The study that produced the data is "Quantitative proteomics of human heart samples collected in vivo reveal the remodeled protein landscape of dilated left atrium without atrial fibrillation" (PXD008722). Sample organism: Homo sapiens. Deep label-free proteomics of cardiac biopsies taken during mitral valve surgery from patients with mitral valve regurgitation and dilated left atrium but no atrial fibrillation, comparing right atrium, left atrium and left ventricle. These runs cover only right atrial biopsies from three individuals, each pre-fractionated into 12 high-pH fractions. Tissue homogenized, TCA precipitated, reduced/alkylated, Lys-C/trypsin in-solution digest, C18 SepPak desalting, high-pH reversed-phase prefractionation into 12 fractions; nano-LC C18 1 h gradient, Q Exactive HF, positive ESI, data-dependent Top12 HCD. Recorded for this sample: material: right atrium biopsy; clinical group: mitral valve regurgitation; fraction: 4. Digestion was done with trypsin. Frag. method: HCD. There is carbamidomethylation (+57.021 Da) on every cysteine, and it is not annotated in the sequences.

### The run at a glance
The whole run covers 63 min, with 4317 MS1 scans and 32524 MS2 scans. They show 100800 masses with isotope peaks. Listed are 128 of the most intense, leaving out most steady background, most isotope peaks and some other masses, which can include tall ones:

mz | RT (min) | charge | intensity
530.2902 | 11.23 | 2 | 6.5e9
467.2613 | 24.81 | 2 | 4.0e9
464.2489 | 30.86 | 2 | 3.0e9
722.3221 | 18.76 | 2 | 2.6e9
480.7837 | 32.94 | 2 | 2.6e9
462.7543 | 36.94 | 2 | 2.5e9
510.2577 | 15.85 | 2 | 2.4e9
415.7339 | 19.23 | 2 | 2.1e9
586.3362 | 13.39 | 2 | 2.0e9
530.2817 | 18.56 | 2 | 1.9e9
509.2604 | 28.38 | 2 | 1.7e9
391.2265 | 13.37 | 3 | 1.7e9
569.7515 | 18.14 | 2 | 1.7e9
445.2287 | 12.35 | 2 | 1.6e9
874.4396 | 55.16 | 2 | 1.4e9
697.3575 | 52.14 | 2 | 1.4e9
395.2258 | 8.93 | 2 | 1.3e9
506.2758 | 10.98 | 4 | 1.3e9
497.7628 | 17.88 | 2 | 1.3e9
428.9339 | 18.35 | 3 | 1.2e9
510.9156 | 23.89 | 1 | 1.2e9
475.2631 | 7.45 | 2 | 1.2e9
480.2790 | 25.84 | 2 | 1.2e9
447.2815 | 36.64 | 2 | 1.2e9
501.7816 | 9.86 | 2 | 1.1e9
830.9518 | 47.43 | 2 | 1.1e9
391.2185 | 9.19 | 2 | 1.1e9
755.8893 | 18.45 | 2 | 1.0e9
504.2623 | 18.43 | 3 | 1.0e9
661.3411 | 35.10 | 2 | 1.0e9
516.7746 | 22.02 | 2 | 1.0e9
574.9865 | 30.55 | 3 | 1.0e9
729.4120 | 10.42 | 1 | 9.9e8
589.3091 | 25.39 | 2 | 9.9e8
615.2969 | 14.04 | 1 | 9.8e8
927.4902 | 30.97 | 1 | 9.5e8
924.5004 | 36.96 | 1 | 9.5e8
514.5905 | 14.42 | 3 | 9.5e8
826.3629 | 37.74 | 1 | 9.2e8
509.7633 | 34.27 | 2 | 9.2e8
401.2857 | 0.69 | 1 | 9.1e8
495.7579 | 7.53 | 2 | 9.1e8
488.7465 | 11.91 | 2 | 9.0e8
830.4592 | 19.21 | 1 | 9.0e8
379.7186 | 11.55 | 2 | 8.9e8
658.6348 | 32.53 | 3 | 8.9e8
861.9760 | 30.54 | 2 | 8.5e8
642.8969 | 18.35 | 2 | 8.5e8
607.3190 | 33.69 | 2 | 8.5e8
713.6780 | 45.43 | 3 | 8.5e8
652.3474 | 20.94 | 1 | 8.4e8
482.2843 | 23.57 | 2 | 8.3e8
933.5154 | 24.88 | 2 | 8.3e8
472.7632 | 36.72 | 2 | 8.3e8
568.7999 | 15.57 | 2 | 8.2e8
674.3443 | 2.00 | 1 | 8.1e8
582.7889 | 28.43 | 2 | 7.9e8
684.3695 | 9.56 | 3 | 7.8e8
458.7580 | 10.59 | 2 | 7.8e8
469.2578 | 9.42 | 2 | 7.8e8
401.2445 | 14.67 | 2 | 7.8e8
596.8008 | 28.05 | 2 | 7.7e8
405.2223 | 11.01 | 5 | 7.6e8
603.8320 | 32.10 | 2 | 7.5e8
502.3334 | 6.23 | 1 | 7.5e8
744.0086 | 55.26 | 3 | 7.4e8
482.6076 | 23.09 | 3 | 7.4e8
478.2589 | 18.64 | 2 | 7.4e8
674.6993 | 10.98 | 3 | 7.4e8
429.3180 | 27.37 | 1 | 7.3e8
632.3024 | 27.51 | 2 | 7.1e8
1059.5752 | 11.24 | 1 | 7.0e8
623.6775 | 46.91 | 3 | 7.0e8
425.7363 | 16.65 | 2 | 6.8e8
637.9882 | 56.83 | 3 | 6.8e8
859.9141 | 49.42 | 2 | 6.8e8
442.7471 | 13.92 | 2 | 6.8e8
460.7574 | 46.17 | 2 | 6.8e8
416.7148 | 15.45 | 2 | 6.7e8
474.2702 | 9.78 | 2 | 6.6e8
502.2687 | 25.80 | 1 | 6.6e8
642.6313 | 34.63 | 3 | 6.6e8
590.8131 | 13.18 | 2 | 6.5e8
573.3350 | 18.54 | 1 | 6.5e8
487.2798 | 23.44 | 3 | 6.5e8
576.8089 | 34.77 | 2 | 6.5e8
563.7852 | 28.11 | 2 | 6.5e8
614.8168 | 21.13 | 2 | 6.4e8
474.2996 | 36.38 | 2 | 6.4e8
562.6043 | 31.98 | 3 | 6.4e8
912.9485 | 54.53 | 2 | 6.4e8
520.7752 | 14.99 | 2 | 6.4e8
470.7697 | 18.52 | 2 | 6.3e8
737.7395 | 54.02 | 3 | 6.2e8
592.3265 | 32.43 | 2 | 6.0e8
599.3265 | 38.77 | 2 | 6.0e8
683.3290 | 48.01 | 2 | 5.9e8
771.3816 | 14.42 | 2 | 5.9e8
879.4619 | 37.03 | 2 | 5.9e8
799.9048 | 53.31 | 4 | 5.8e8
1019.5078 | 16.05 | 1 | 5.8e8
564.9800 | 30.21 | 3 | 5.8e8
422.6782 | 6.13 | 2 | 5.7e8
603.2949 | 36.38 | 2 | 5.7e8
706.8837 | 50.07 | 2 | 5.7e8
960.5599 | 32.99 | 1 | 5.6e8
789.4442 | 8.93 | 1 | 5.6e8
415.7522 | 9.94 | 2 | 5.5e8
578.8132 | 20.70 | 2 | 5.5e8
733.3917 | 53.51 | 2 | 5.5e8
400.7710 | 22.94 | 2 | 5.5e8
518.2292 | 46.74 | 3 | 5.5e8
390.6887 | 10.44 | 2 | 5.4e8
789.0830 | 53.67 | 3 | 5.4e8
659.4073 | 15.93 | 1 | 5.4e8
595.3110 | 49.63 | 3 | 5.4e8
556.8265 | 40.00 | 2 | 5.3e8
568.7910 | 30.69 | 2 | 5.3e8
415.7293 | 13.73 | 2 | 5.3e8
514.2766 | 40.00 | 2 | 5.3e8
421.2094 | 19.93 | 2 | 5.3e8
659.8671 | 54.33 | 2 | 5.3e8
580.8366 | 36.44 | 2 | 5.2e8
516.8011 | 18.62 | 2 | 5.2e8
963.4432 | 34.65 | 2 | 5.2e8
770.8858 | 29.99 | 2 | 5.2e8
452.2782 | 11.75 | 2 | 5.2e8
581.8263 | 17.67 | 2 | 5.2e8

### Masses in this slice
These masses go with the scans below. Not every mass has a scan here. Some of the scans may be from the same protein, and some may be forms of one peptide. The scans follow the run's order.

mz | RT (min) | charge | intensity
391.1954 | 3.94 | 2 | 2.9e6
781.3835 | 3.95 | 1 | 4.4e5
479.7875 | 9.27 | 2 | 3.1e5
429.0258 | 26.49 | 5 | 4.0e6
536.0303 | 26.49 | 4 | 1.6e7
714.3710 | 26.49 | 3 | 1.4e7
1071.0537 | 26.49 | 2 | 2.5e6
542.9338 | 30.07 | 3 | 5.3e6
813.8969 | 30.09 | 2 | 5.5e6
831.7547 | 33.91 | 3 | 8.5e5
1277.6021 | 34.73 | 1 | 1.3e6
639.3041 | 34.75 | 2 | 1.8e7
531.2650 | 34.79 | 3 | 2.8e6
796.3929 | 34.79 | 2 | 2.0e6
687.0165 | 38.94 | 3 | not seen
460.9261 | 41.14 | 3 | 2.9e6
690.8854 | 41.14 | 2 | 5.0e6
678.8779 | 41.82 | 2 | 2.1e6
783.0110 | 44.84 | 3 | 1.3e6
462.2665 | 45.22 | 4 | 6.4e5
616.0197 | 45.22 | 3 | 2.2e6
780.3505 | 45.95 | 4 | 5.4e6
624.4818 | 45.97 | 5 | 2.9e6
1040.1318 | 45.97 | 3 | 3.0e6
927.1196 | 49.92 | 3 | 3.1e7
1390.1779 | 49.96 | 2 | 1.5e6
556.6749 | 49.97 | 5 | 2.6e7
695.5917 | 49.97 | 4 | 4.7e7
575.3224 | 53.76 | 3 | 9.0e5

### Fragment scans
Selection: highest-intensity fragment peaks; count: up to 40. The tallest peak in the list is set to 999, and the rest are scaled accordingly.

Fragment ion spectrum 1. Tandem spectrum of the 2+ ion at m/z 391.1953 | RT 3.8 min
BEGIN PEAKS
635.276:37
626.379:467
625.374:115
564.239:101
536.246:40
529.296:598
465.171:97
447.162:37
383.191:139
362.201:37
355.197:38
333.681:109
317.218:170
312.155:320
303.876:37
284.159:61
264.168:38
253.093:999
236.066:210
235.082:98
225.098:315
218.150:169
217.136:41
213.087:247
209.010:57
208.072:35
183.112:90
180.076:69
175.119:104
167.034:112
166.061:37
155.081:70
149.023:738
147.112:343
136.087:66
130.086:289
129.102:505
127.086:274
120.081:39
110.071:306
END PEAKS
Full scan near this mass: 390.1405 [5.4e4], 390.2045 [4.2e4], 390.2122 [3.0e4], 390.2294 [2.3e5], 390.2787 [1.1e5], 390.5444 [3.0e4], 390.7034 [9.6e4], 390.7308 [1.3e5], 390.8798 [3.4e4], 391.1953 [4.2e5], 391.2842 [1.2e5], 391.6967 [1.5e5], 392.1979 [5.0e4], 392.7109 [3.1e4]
Match: DHPDVAK (confidence 0.99)
Peak annotations: 253.093 b2, 529.296 y5, 129.102 y1-H2O, 147.112 y1, 312.155 internal-PDV, 225.098 a2, 110.071 H immonium, 130.086 y1-NH3, 213.087 internal-PD, 317.218 y3, 218.150 y2, 383.191 internal-PDVA, 333.681 y6 2+, 564.239 b5, 235.082 b2-H2O, 465.171 b4, 536.246 a5, 635.276 b6, 447.162 b4-H2O

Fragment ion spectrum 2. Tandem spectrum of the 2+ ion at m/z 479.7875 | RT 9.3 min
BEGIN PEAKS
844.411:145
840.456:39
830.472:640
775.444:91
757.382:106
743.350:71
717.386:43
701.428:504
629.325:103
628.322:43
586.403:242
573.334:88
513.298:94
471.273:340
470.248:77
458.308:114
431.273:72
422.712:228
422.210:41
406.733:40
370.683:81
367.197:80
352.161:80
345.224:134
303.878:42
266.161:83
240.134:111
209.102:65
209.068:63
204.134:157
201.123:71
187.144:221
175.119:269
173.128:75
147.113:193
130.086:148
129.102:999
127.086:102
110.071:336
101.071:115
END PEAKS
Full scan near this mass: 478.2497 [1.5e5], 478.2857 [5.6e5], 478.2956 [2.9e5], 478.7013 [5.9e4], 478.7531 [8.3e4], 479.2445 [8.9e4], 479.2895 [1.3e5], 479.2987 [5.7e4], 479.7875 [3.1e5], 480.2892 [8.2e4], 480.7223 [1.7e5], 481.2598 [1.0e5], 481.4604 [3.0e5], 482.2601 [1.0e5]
Match: KEDKLGIR (confidence 0.99)
Peak annotations: 830.472 y7, 701.428 y6, 471.273 parent-NH3 2+, 175.119 y1, 586.403 y5, 345.224 y3, 458.308 y4, 240.134 b2-H2O, 406.733 y7-H2O 2+

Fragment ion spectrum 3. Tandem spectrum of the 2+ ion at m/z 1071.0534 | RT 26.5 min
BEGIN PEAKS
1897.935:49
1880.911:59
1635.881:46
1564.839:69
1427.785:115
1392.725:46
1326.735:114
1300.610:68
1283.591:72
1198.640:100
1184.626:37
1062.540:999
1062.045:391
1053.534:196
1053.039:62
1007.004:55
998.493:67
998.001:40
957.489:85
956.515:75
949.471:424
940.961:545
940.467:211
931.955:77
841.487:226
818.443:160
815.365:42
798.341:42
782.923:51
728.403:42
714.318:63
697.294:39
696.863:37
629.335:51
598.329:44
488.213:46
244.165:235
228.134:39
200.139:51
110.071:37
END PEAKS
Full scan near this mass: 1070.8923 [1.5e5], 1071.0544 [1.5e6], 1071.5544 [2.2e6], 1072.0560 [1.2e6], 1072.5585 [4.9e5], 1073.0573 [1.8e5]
Match: QVYDAHTKEIDLVNRDPK (confidence 0.99)
Peak annotations: 1062.540 parent-NH3 2+, 940.961 b16-NH3 2+, 949.471 b16 2+, 1062.045 parent-H2O 2+, 244.165 y2, 841.487 y7, 940.467 b16-H2O 2+, 818.443 y14 2+, 1427.785 y12, 1326.735 y11, 1198.640 y10, 957.489 y16 2+, 956.515 y8, 1283.591 b11-NH3, 1564.839 y13, 1300.610 b11, 714.318 b6, 1880.911 b16-NH3, 782.923 y13 2+, 200.139 a2, 629.335 y5, 1897.935 b16, 1635.881 y14, 488.213 b4-H2O, 815.365 b7, 798.341 b7-NH3, 728.403 y6, 998.001 b17 2+, 228.134 b2, 697.294 b6-NH3, 110.071 H immonium

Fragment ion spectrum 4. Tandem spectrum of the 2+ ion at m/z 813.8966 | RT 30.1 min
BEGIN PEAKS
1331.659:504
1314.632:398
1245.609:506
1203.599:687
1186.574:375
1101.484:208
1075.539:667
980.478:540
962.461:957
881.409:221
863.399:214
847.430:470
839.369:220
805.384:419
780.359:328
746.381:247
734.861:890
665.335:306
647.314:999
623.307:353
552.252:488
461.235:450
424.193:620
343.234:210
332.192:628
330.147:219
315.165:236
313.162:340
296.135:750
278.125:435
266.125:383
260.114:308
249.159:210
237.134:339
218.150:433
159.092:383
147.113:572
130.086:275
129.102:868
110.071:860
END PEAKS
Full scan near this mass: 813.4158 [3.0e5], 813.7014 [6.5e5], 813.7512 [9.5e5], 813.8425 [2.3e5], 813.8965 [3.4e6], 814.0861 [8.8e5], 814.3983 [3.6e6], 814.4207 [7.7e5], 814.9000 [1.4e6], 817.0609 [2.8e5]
Match: ASHQQLDTVWENAK (confidence 0.99)
Peak annotations: 647.314 y5, 962.461 y8, 734.861 y12 2+, 129.102 y1-H2O, 110.071 H immonium, 296.135 b3, 1203.599 y10, 1075.539 y9, 332.192 y3, 424.193 b4, 147.113 y1, 980.478 b9, 1331.659 y11, 552.252 b5, 847.430 y7, 461.235 y4, 278.125 b3-H2O, 218.150 y2, 805.384 parent-NH3 2+, 1314.632 y11-NH3, 159.092 W immonium, 266.125 internal-HQ, 1186.574 y10-NH3, 780.359 b7, 665.335 b6, 130.086 y1-NH3, 746.381 y6, 315.165 y3-NH3, 881.409 b8, 863.399 b8-H2O

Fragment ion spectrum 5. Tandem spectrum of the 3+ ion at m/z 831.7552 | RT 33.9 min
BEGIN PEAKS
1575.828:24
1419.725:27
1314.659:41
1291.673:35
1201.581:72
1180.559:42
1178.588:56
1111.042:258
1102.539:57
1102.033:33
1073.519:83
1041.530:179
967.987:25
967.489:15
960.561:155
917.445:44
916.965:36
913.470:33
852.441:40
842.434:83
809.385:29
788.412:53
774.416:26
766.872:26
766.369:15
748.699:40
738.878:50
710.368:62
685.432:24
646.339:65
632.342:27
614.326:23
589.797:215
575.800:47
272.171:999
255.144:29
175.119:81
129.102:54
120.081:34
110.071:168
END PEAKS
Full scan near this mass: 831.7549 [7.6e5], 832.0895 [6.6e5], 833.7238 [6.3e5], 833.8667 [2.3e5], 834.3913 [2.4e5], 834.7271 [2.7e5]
Match: GRTLGEIDAQHIQGVQETATDPR via the M+1 peak (confidence 0.99)
Peak annotations: 272.171 y2, 1111.042 b21 2+, 589.797 b11 2+, 1041.530 b10, 110.071 H immonium, 1073.519 y10, 842.434 b8, 175.119 y1, 1201.581 y11, 646.339 b12 2+, 710.368 b13 2+, 1102.539 b21-NH3 2+, 1178.588 b11, 788.412 b15 2+, 738.878 b14 2+, 1314.659 y12, 852.441 b16 2+, 916.965 b17 2+, 1291.673 b12, 1102.033 b21-H2O 2+, 913.470 b9, 255.144 y2-NH3, 1419.725 b13, 967.987 b18 2+ iso1, 1575.828 b15, 614.326 b6, 967.489 b18 2+

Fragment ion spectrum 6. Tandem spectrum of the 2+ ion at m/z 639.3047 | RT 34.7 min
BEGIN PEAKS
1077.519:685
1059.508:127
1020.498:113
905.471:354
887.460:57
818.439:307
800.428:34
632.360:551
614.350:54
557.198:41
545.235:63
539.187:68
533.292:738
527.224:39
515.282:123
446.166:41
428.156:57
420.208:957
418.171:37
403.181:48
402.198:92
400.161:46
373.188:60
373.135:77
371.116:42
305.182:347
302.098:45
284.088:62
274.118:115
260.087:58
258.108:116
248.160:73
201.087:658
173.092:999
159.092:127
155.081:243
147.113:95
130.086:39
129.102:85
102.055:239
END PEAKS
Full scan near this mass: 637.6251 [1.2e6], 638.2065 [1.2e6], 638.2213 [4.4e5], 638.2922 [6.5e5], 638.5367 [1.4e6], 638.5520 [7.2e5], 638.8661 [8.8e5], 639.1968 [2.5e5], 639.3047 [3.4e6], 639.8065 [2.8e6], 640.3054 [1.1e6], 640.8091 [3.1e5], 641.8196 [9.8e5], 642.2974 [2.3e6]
Match: AEGDSWVLN(+0.98)GTK (confidence 0.99)
Peak annotations: 173.092 a2, 420.208 y4, 533.292 y5, 1077.519 y10, 201.087 b2, 632.360 y6, 905.471 y8, 305.182 y3, 818.439 y7, 102.055 E immonium, 159.092 W immonium, 1059.508 y10-H2O, 515.282 y5-H2O, 258.108 b3, 274.118 internal-SW, 1020.498 y9, 147.113 y1, 402.198 y4-H2O, 129.102 y1-H2O, 373.135 b4, 248.160 y2, 284.088 internal-EGD-H2O, 373.188 internal-SWV, 260.087 internal-GDS, 887.460 y8-H2O, 614.350 y6-H2O, 403.181 y4-NH3, 302.098 internal-EGD, 446.166 internal-GDSW, 130.086 y1-NH3, 800.428 y7-H2O

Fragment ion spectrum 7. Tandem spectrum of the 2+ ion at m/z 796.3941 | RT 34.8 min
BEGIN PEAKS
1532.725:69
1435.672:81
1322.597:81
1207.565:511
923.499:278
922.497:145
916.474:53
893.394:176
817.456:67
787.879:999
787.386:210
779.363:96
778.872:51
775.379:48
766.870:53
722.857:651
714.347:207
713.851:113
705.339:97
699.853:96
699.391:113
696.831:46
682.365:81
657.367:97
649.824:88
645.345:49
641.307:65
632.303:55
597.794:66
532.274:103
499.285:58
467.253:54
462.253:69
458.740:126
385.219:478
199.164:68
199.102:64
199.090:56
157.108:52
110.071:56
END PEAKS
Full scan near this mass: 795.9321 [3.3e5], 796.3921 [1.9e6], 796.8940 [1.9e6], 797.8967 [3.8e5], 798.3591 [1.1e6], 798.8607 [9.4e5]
Match: RLDSARPHFMSQF (confidence 0.99)
Peak annotations: 787.879 parent-NH3 2+, 1207.565 y10, 385.219 b3, 787.386 parent-H2O 2+, 893.394 y7, 458.740 b8-NH3 2+, 713.851 b12 2+, 699.391 b6, 532.274 b9-NH3 2+, 705.339 b12-NH3 2+, 649.824 b11 2+, 1435.672 y12, 682.365 b6-NH3, 1322.597 y11, 462.253 internal-ARPH, 597.794 b10-NH3 2+, 641.307 b11-NH3 2+, 110.071 H immonium, 467.253 b8 2+, 916.474 b8-NH3

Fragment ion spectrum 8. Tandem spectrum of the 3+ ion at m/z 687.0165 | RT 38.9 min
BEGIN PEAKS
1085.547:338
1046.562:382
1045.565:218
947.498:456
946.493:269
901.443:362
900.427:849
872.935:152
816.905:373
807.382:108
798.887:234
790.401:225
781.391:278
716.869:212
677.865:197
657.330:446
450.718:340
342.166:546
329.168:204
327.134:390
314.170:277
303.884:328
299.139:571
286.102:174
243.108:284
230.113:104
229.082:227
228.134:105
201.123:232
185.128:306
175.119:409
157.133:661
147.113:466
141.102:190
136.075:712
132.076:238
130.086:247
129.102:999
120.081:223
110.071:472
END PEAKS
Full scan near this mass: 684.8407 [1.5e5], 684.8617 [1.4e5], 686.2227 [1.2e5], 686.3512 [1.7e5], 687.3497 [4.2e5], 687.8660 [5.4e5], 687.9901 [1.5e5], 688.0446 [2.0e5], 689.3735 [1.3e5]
Match: ALNQAESFIGEHHLDHLK (confidence 0.90)
Peak annotations: 129.102 y1-H2O, 900.427 b16 2+, 157.133 a2, 110.071 H immonium, 147.113 y1, 816.905 y14 2+, 1085.547 y9, 185.128 b2, 781.391 y13 2+, 130.086 y1-NH3, 120.081 F immonium, 716.869 y12 2+

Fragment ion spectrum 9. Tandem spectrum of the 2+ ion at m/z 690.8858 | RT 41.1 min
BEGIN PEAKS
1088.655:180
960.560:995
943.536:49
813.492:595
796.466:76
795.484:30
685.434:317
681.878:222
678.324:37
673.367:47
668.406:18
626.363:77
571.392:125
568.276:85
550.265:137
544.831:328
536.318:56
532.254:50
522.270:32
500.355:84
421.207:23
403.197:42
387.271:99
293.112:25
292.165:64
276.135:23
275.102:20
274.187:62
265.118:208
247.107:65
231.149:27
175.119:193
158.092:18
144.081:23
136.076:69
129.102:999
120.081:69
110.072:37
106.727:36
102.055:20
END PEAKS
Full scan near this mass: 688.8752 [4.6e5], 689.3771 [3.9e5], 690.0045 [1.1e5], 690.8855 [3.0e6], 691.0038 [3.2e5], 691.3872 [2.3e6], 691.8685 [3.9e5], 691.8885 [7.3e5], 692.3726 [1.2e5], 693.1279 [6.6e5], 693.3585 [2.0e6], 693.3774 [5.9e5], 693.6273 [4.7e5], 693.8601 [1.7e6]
Match: EYKFQNALLVR (confidence 0.99)
Peak annotations: 960.560 y8, 813.492 y7, 544.831 y9 2+, 685.434 y6, 681.878 parent-H2O 2+, 265.118 a2, 175.119 y1, 1088.655 y9, 550.265 b4-H2O, 571.392 y5, 387.271 y3, 568.276 b4, 500.355 y4, 626.363 y10 2+, 796.466 y7-NH3, 136.076 Y immonium, 120.081 F immonium, 292.165 internal-YK, 274.187 y2, 536.318 y9-NH3 2+, 943.536 y8-NH3, 403.197 b3-H2O, 678.324 b5-H2O, 293.112 b2, 276.135 internal-FQ, 421.207 b3, 102.055 a1, 275.102 b2-H2O, 668.406 y6-NH3, 158.092 y1-NH3

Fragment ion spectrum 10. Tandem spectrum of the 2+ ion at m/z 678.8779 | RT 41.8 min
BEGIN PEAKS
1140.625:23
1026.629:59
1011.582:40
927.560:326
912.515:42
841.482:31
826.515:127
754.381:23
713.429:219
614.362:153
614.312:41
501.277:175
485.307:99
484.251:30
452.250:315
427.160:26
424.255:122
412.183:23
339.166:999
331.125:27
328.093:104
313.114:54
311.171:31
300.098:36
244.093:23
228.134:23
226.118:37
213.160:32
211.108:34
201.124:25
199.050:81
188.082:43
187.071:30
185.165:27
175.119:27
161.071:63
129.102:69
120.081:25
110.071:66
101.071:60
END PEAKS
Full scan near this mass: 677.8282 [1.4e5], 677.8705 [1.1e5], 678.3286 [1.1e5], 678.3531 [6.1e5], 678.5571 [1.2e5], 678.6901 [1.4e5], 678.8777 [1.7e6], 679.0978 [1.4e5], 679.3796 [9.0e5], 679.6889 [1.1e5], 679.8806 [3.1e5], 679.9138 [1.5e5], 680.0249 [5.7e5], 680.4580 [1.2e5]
Match: ADGSVTLVLPQTR (confidence 0.99)
Peak annotations: 927.560 y8, 713.429 y6, 501.277 y4, 614.362 y5, 826.515 y7, 101.071 Q immonium, 1026.629 y9, 313.114 b4-H2O, 187.071 b2, 484.251 y4-NH3, 331.125 b4, 175.119 y1, 412.183 b5-H2O, 244.093 b3

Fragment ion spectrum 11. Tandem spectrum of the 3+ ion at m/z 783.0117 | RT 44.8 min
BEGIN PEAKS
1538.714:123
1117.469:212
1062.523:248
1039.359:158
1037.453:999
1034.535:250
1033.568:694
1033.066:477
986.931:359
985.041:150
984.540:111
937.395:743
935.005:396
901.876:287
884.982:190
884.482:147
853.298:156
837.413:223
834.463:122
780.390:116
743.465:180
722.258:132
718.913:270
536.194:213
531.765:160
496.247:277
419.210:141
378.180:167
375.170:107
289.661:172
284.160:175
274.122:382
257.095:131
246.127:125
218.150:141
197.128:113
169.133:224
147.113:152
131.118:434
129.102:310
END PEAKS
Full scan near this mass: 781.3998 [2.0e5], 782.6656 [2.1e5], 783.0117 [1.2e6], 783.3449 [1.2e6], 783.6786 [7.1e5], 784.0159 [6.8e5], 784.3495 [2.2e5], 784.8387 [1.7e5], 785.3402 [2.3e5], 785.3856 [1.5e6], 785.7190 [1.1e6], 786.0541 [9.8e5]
Match: LCTVATLRETYGEM(+15.99)AD(-18.01)CCAK (confidence 0.85)
Peak annotations: 1037.453 y18 2+, 937.395 y16 2+, 274.122 b2, 986.931 y17 2+, 129.102 y1-H2O, 901.876 y15 2+, 1117.469 y19 2+, 378.180 y3, 1039.359 y9, 853.298 y7, 147.113 y1, 218.150 y2, 246.127 a2, 375.170 b3

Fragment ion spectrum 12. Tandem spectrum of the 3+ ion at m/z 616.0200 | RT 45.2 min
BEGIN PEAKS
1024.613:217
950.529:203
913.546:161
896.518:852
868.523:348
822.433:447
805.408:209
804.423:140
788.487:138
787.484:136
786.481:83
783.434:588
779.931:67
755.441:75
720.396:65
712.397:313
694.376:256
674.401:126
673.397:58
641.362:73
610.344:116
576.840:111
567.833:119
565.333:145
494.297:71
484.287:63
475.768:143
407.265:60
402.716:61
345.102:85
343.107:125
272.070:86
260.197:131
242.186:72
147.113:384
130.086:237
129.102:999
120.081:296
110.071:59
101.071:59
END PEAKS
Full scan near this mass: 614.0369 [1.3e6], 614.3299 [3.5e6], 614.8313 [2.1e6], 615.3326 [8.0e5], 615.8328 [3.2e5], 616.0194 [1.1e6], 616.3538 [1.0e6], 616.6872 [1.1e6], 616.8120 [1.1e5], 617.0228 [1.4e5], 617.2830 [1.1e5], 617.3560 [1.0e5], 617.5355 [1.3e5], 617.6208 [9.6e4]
Match: VLRDVEALKQEASFLK (confidence 0.99)
Peak annotations: 129.102 y1-H2O, 896.518 b8, 783.434 b7, 822.433 y7, 147.113 y1, 868.523 a8, 712.397 b6, 120.081 F immonium, 694.376 y6, 130.086 y1-NH3, 1024.613 b9, 805.408 y7-NH3, 950.529 y8, 565.333 y5, 475.768 y8 2+, 804.423 y7-H2O, 260.197 y2, 567.833 y10 2+, 610.344 parent-NH3 3+, 576.840 b10 2+, 755.441 a7, 641.362 b11 2+, 242.186 y2-H2O, 494.297 y4, 720.396 b13 2+, 484.287 b4, 402.716 y7-H2O 2+, 407.265 y3, 101.071 Q immonium

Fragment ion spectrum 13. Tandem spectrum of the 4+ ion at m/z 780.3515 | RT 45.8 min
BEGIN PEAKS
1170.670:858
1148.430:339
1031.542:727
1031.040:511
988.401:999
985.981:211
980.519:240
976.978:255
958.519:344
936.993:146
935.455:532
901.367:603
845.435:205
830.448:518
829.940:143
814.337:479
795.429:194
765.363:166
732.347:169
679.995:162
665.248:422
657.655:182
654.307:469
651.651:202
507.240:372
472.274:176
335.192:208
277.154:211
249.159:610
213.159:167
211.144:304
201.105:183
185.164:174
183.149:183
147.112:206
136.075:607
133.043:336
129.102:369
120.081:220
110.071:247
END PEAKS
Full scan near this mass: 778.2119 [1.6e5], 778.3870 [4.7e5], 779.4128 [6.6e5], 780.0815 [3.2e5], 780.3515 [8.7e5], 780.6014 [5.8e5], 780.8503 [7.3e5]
Match: LPMPNLKDELHHSGWNTCSSCFGDSTK (confidence 0.90)
Peak annotations: 988.401 y9, 901.367 y8, 935.455 b16 2+, 814.337 y7, 654.307 y6, 507.240 y5, 129.102 y1-H2O, 1148.430 y10, 133.043 C(cam) immonium, 211.144 b2, 976.978 b17-H2O 2+, 110.071 H immonium, 120.081 F immonium, 985.981 b17 2+, 335.192 y3, 147.112 y1, 183.149 a2, 657.655 b17 3+

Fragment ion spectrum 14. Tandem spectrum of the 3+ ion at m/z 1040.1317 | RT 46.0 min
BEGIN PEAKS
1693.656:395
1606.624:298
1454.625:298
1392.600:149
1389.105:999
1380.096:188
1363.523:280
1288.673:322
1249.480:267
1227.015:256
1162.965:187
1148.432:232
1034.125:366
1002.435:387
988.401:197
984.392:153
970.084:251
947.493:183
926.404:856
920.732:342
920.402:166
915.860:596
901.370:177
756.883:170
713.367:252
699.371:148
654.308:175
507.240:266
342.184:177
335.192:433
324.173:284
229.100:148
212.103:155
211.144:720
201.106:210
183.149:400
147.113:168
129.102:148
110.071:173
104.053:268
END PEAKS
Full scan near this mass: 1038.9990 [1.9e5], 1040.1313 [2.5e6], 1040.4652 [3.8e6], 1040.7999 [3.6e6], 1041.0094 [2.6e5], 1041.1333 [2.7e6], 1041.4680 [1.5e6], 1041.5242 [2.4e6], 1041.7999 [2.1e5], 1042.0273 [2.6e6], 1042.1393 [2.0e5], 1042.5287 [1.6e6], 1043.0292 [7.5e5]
The same neutral mass as scan 13, at another charge and at about the same time. Recurring here: that scan's b2, y1, y3, y5, y6, y8, y9 and y10.
Match: LPMPNLKDELHHSGWNTCSSCFGDSTK (confidence 0.99)
Peak annotations: 1389.105 y24 2+, 926.404 y24 3+, 211.144 b2, 915.860 y16 2+, 335.192 y3, 183.149 a2, 1693.656 y15, 1002.435 y26 3+, 1034.125 parent-H2O 3+, 1288.673 b11, 1606.624 y14, 1454.625 y25 2+, 324.173 b3-H2O, 1363.523 y12, 104.053 M immonium, 1249.480 y11, 507.240 y5, 1227.015 y21 2+, 713.367 b12 2+, 970.084 y25 3+, 1148.432 y10, 201.106 internal-PM-CO, 988.401 y9, 1380.096 y24-H2O 2+, 1162.965 y20 2+, 342.184 b3, 901.370 y8, 654.308 y6, 110.071 H immonium, 756.883 b13 2+, 147.113 y1, 212.103 internal-PN, 984.392 y17 2+, 1392.600 b24 2+, 229.100 internal-PM, 129.102 y1-H2O

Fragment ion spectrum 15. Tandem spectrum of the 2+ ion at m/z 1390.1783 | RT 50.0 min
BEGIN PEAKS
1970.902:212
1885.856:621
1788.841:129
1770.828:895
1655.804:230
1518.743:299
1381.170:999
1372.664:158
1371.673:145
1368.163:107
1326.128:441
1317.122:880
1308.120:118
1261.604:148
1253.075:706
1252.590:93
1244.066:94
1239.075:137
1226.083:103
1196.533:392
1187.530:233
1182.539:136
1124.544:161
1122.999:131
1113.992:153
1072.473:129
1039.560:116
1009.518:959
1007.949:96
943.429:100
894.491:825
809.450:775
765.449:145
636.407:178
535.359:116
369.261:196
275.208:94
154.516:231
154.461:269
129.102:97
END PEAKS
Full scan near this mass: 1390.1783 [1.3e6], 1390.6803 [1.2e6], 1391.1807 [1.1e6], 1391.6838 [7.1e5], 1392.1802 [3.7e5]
Match: LVRPEVDVMCTAFHDN(+0.98)EETFLKK (confidence 0.99)
Peak annotations: 1381.170 parent-H2O 2+, 1009.518 y8, 1770.828 b15, 1317.122 b22 2+, 894.491 y7, 809.450 b7, 1253.075 b21 2+, 1885.856 b16, 1196.533 b20 2+, 1518.743 b13, 1187.530 b20-H2O 2+, 1655.804 b14, 1970.902 y16, 369.261 b3, 636.407 y5, 1124.544 y9, 1113.992 b19-H2O 2+, 1261.604 y10, 1371.673 b12, 765.449 y6, 1122.999 b19 2+, 1072.473 b18 2+, 1308.120 b22-H2O 2+, 535.359 y4, 1039.560 b9, 943.429 b16 2+, 129.102 y1-H2O, 1007.949 b17 2+, 1244.066 b21-H2O 2+, 275.208 y2

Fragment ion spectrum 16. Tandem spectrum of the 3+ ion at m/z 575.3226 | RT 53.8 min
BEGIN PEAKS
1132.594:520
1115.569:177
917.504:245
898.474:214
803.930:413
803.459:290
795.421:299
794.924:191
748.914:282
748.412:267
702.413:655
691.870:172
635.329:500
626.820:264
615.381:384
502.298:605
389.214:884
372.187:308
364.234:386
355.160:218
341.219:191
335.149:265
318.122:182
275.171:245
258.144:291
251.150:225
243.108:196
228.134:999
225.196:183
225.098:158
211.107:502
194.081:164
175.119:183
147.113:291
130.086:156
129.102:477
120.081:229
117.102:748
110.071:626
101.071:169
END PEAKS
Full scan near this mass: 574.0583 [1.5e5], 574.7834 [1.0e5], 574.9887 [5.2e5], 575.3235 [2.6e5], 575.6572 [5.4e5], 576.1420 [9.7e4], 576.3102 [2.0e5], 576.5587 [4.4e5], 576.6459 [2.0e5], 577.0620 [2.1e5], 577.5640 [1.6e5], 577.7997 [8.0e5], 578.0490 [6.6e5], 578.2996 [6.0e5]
Match: no confident match

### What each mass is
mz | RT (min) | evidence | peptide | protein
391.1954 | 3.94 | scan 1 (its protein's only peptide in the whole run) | DHPDVAK | KLC1 (or a close relative) (rests on one peptide)
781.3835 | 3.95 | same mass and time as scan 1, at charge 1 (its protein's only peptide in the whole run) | DHPDVAK | KLC1 (or a close relative) (rests on one peptide)
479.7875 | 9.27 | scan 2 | KEDKLGIR | ACADS
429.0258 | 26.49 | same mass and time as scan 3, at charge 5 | QVYDAHTKEIDLVNRDPK | CAV1
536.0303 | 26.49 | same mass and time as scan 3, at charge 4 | QVYDAHTKEIDLVNRDPK | CAV1
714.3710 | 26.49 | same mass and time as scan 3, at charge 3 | QVYDAHTKEIDLVNRDPK | CAV1
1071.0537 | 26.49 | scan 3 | QVYDAHTKEIDLVNRDPK | CAV1
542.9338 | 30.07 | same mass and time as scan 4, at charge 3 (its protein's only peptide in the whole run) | ASHQQLDTVWENAK | ART3 (rests on one peptide)
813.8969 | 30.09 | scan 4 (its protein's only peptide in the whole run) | ASHQQLDTVWENAK | ART3 (rests on one peptide)
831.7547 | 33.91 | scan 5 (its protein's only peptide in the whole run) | GRTLGEIDAQHIQGVQETATDPR via the M+1 peak | HYCC1 (rests on one peptide)
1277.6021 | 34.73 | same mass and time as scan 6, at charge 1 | AEGDSWVLN(+0.98)GTK | ACADS
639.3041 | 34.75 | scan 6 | AEGDSWVLN(+0.98)GTK | ACADS
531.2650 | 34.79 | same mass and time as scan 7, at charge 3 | RLDSARPHFMSQF | METAP1
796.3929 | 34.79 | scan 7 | RLDSARPHFMSQF | METAP1
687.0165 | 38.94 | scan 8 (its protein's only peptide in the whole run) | ALNQAESFIGEHHLDHLK | GCFC2 (rests on one peptide)
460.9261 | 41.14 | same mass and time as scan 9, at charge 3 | EYKFQNALLVR | ALB
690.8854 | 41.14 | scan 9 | EYKFQNALLVR | ALB
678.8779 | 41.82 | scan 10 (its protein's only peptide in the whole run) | ADGSVTLVLPQTR | MBLAC1 (rests on one peptide)
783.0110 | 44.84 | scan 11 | LCTVATLRETYGEM(+15.99)AD(-18.01)CCAK | ALB
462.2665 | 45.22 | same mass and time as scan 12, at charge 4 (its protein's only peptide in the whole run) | VLRDVEALKQEASFLK | COG7 (rests on one peptide)
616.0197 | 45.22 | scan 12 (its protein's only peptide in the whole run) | VLRDVEALKQEASFLK | COG7 (rests on one peptide)
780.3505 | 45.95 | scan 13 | LPMPNLKDELHHSGWNTCSSCFGDSTK | SELENBP1
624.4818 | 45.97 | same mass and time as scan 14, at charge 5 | LPMPNLKDELHHSGWNTCSSCFGDSTK | SELENBP1
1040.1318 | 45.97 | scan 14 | LPMPNLKDELHHSGWNTCSSCFGDSTK | SELENBP1
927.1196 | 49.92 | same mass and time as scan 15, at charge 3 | LVRPEVDVMCTAFHDN(+0.98)EETFLKK | ALB
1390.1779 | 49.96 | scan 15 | LVRPEVDVMCTAFHDN(+0.98)EETFLKK | ALB
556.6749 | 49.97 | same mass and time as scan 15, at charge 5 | LVRPEVDVMCTAFHDN(+0.98)EETFLKK | ALB
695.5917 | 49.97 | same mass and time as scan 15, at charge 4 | LVRPEVDVMCTAFHDN(+0.98)EETFLKK | ALB
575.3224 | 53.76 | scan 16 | not assigned | -

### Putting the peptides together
- Scans 2 and 6: 2 peptides of Short-chain specific acyl-CoA dehydrogenase, mitochondrial (ACADS, P16219). These scans cover residues 172-183 and 227-234 of its 412 residues.
- Scans 9, 11 and 15: 3 peptides of Albumin (ALB, P02768). These scans cover residues 98-117, 139-161 and 424-434 of its 609 residues.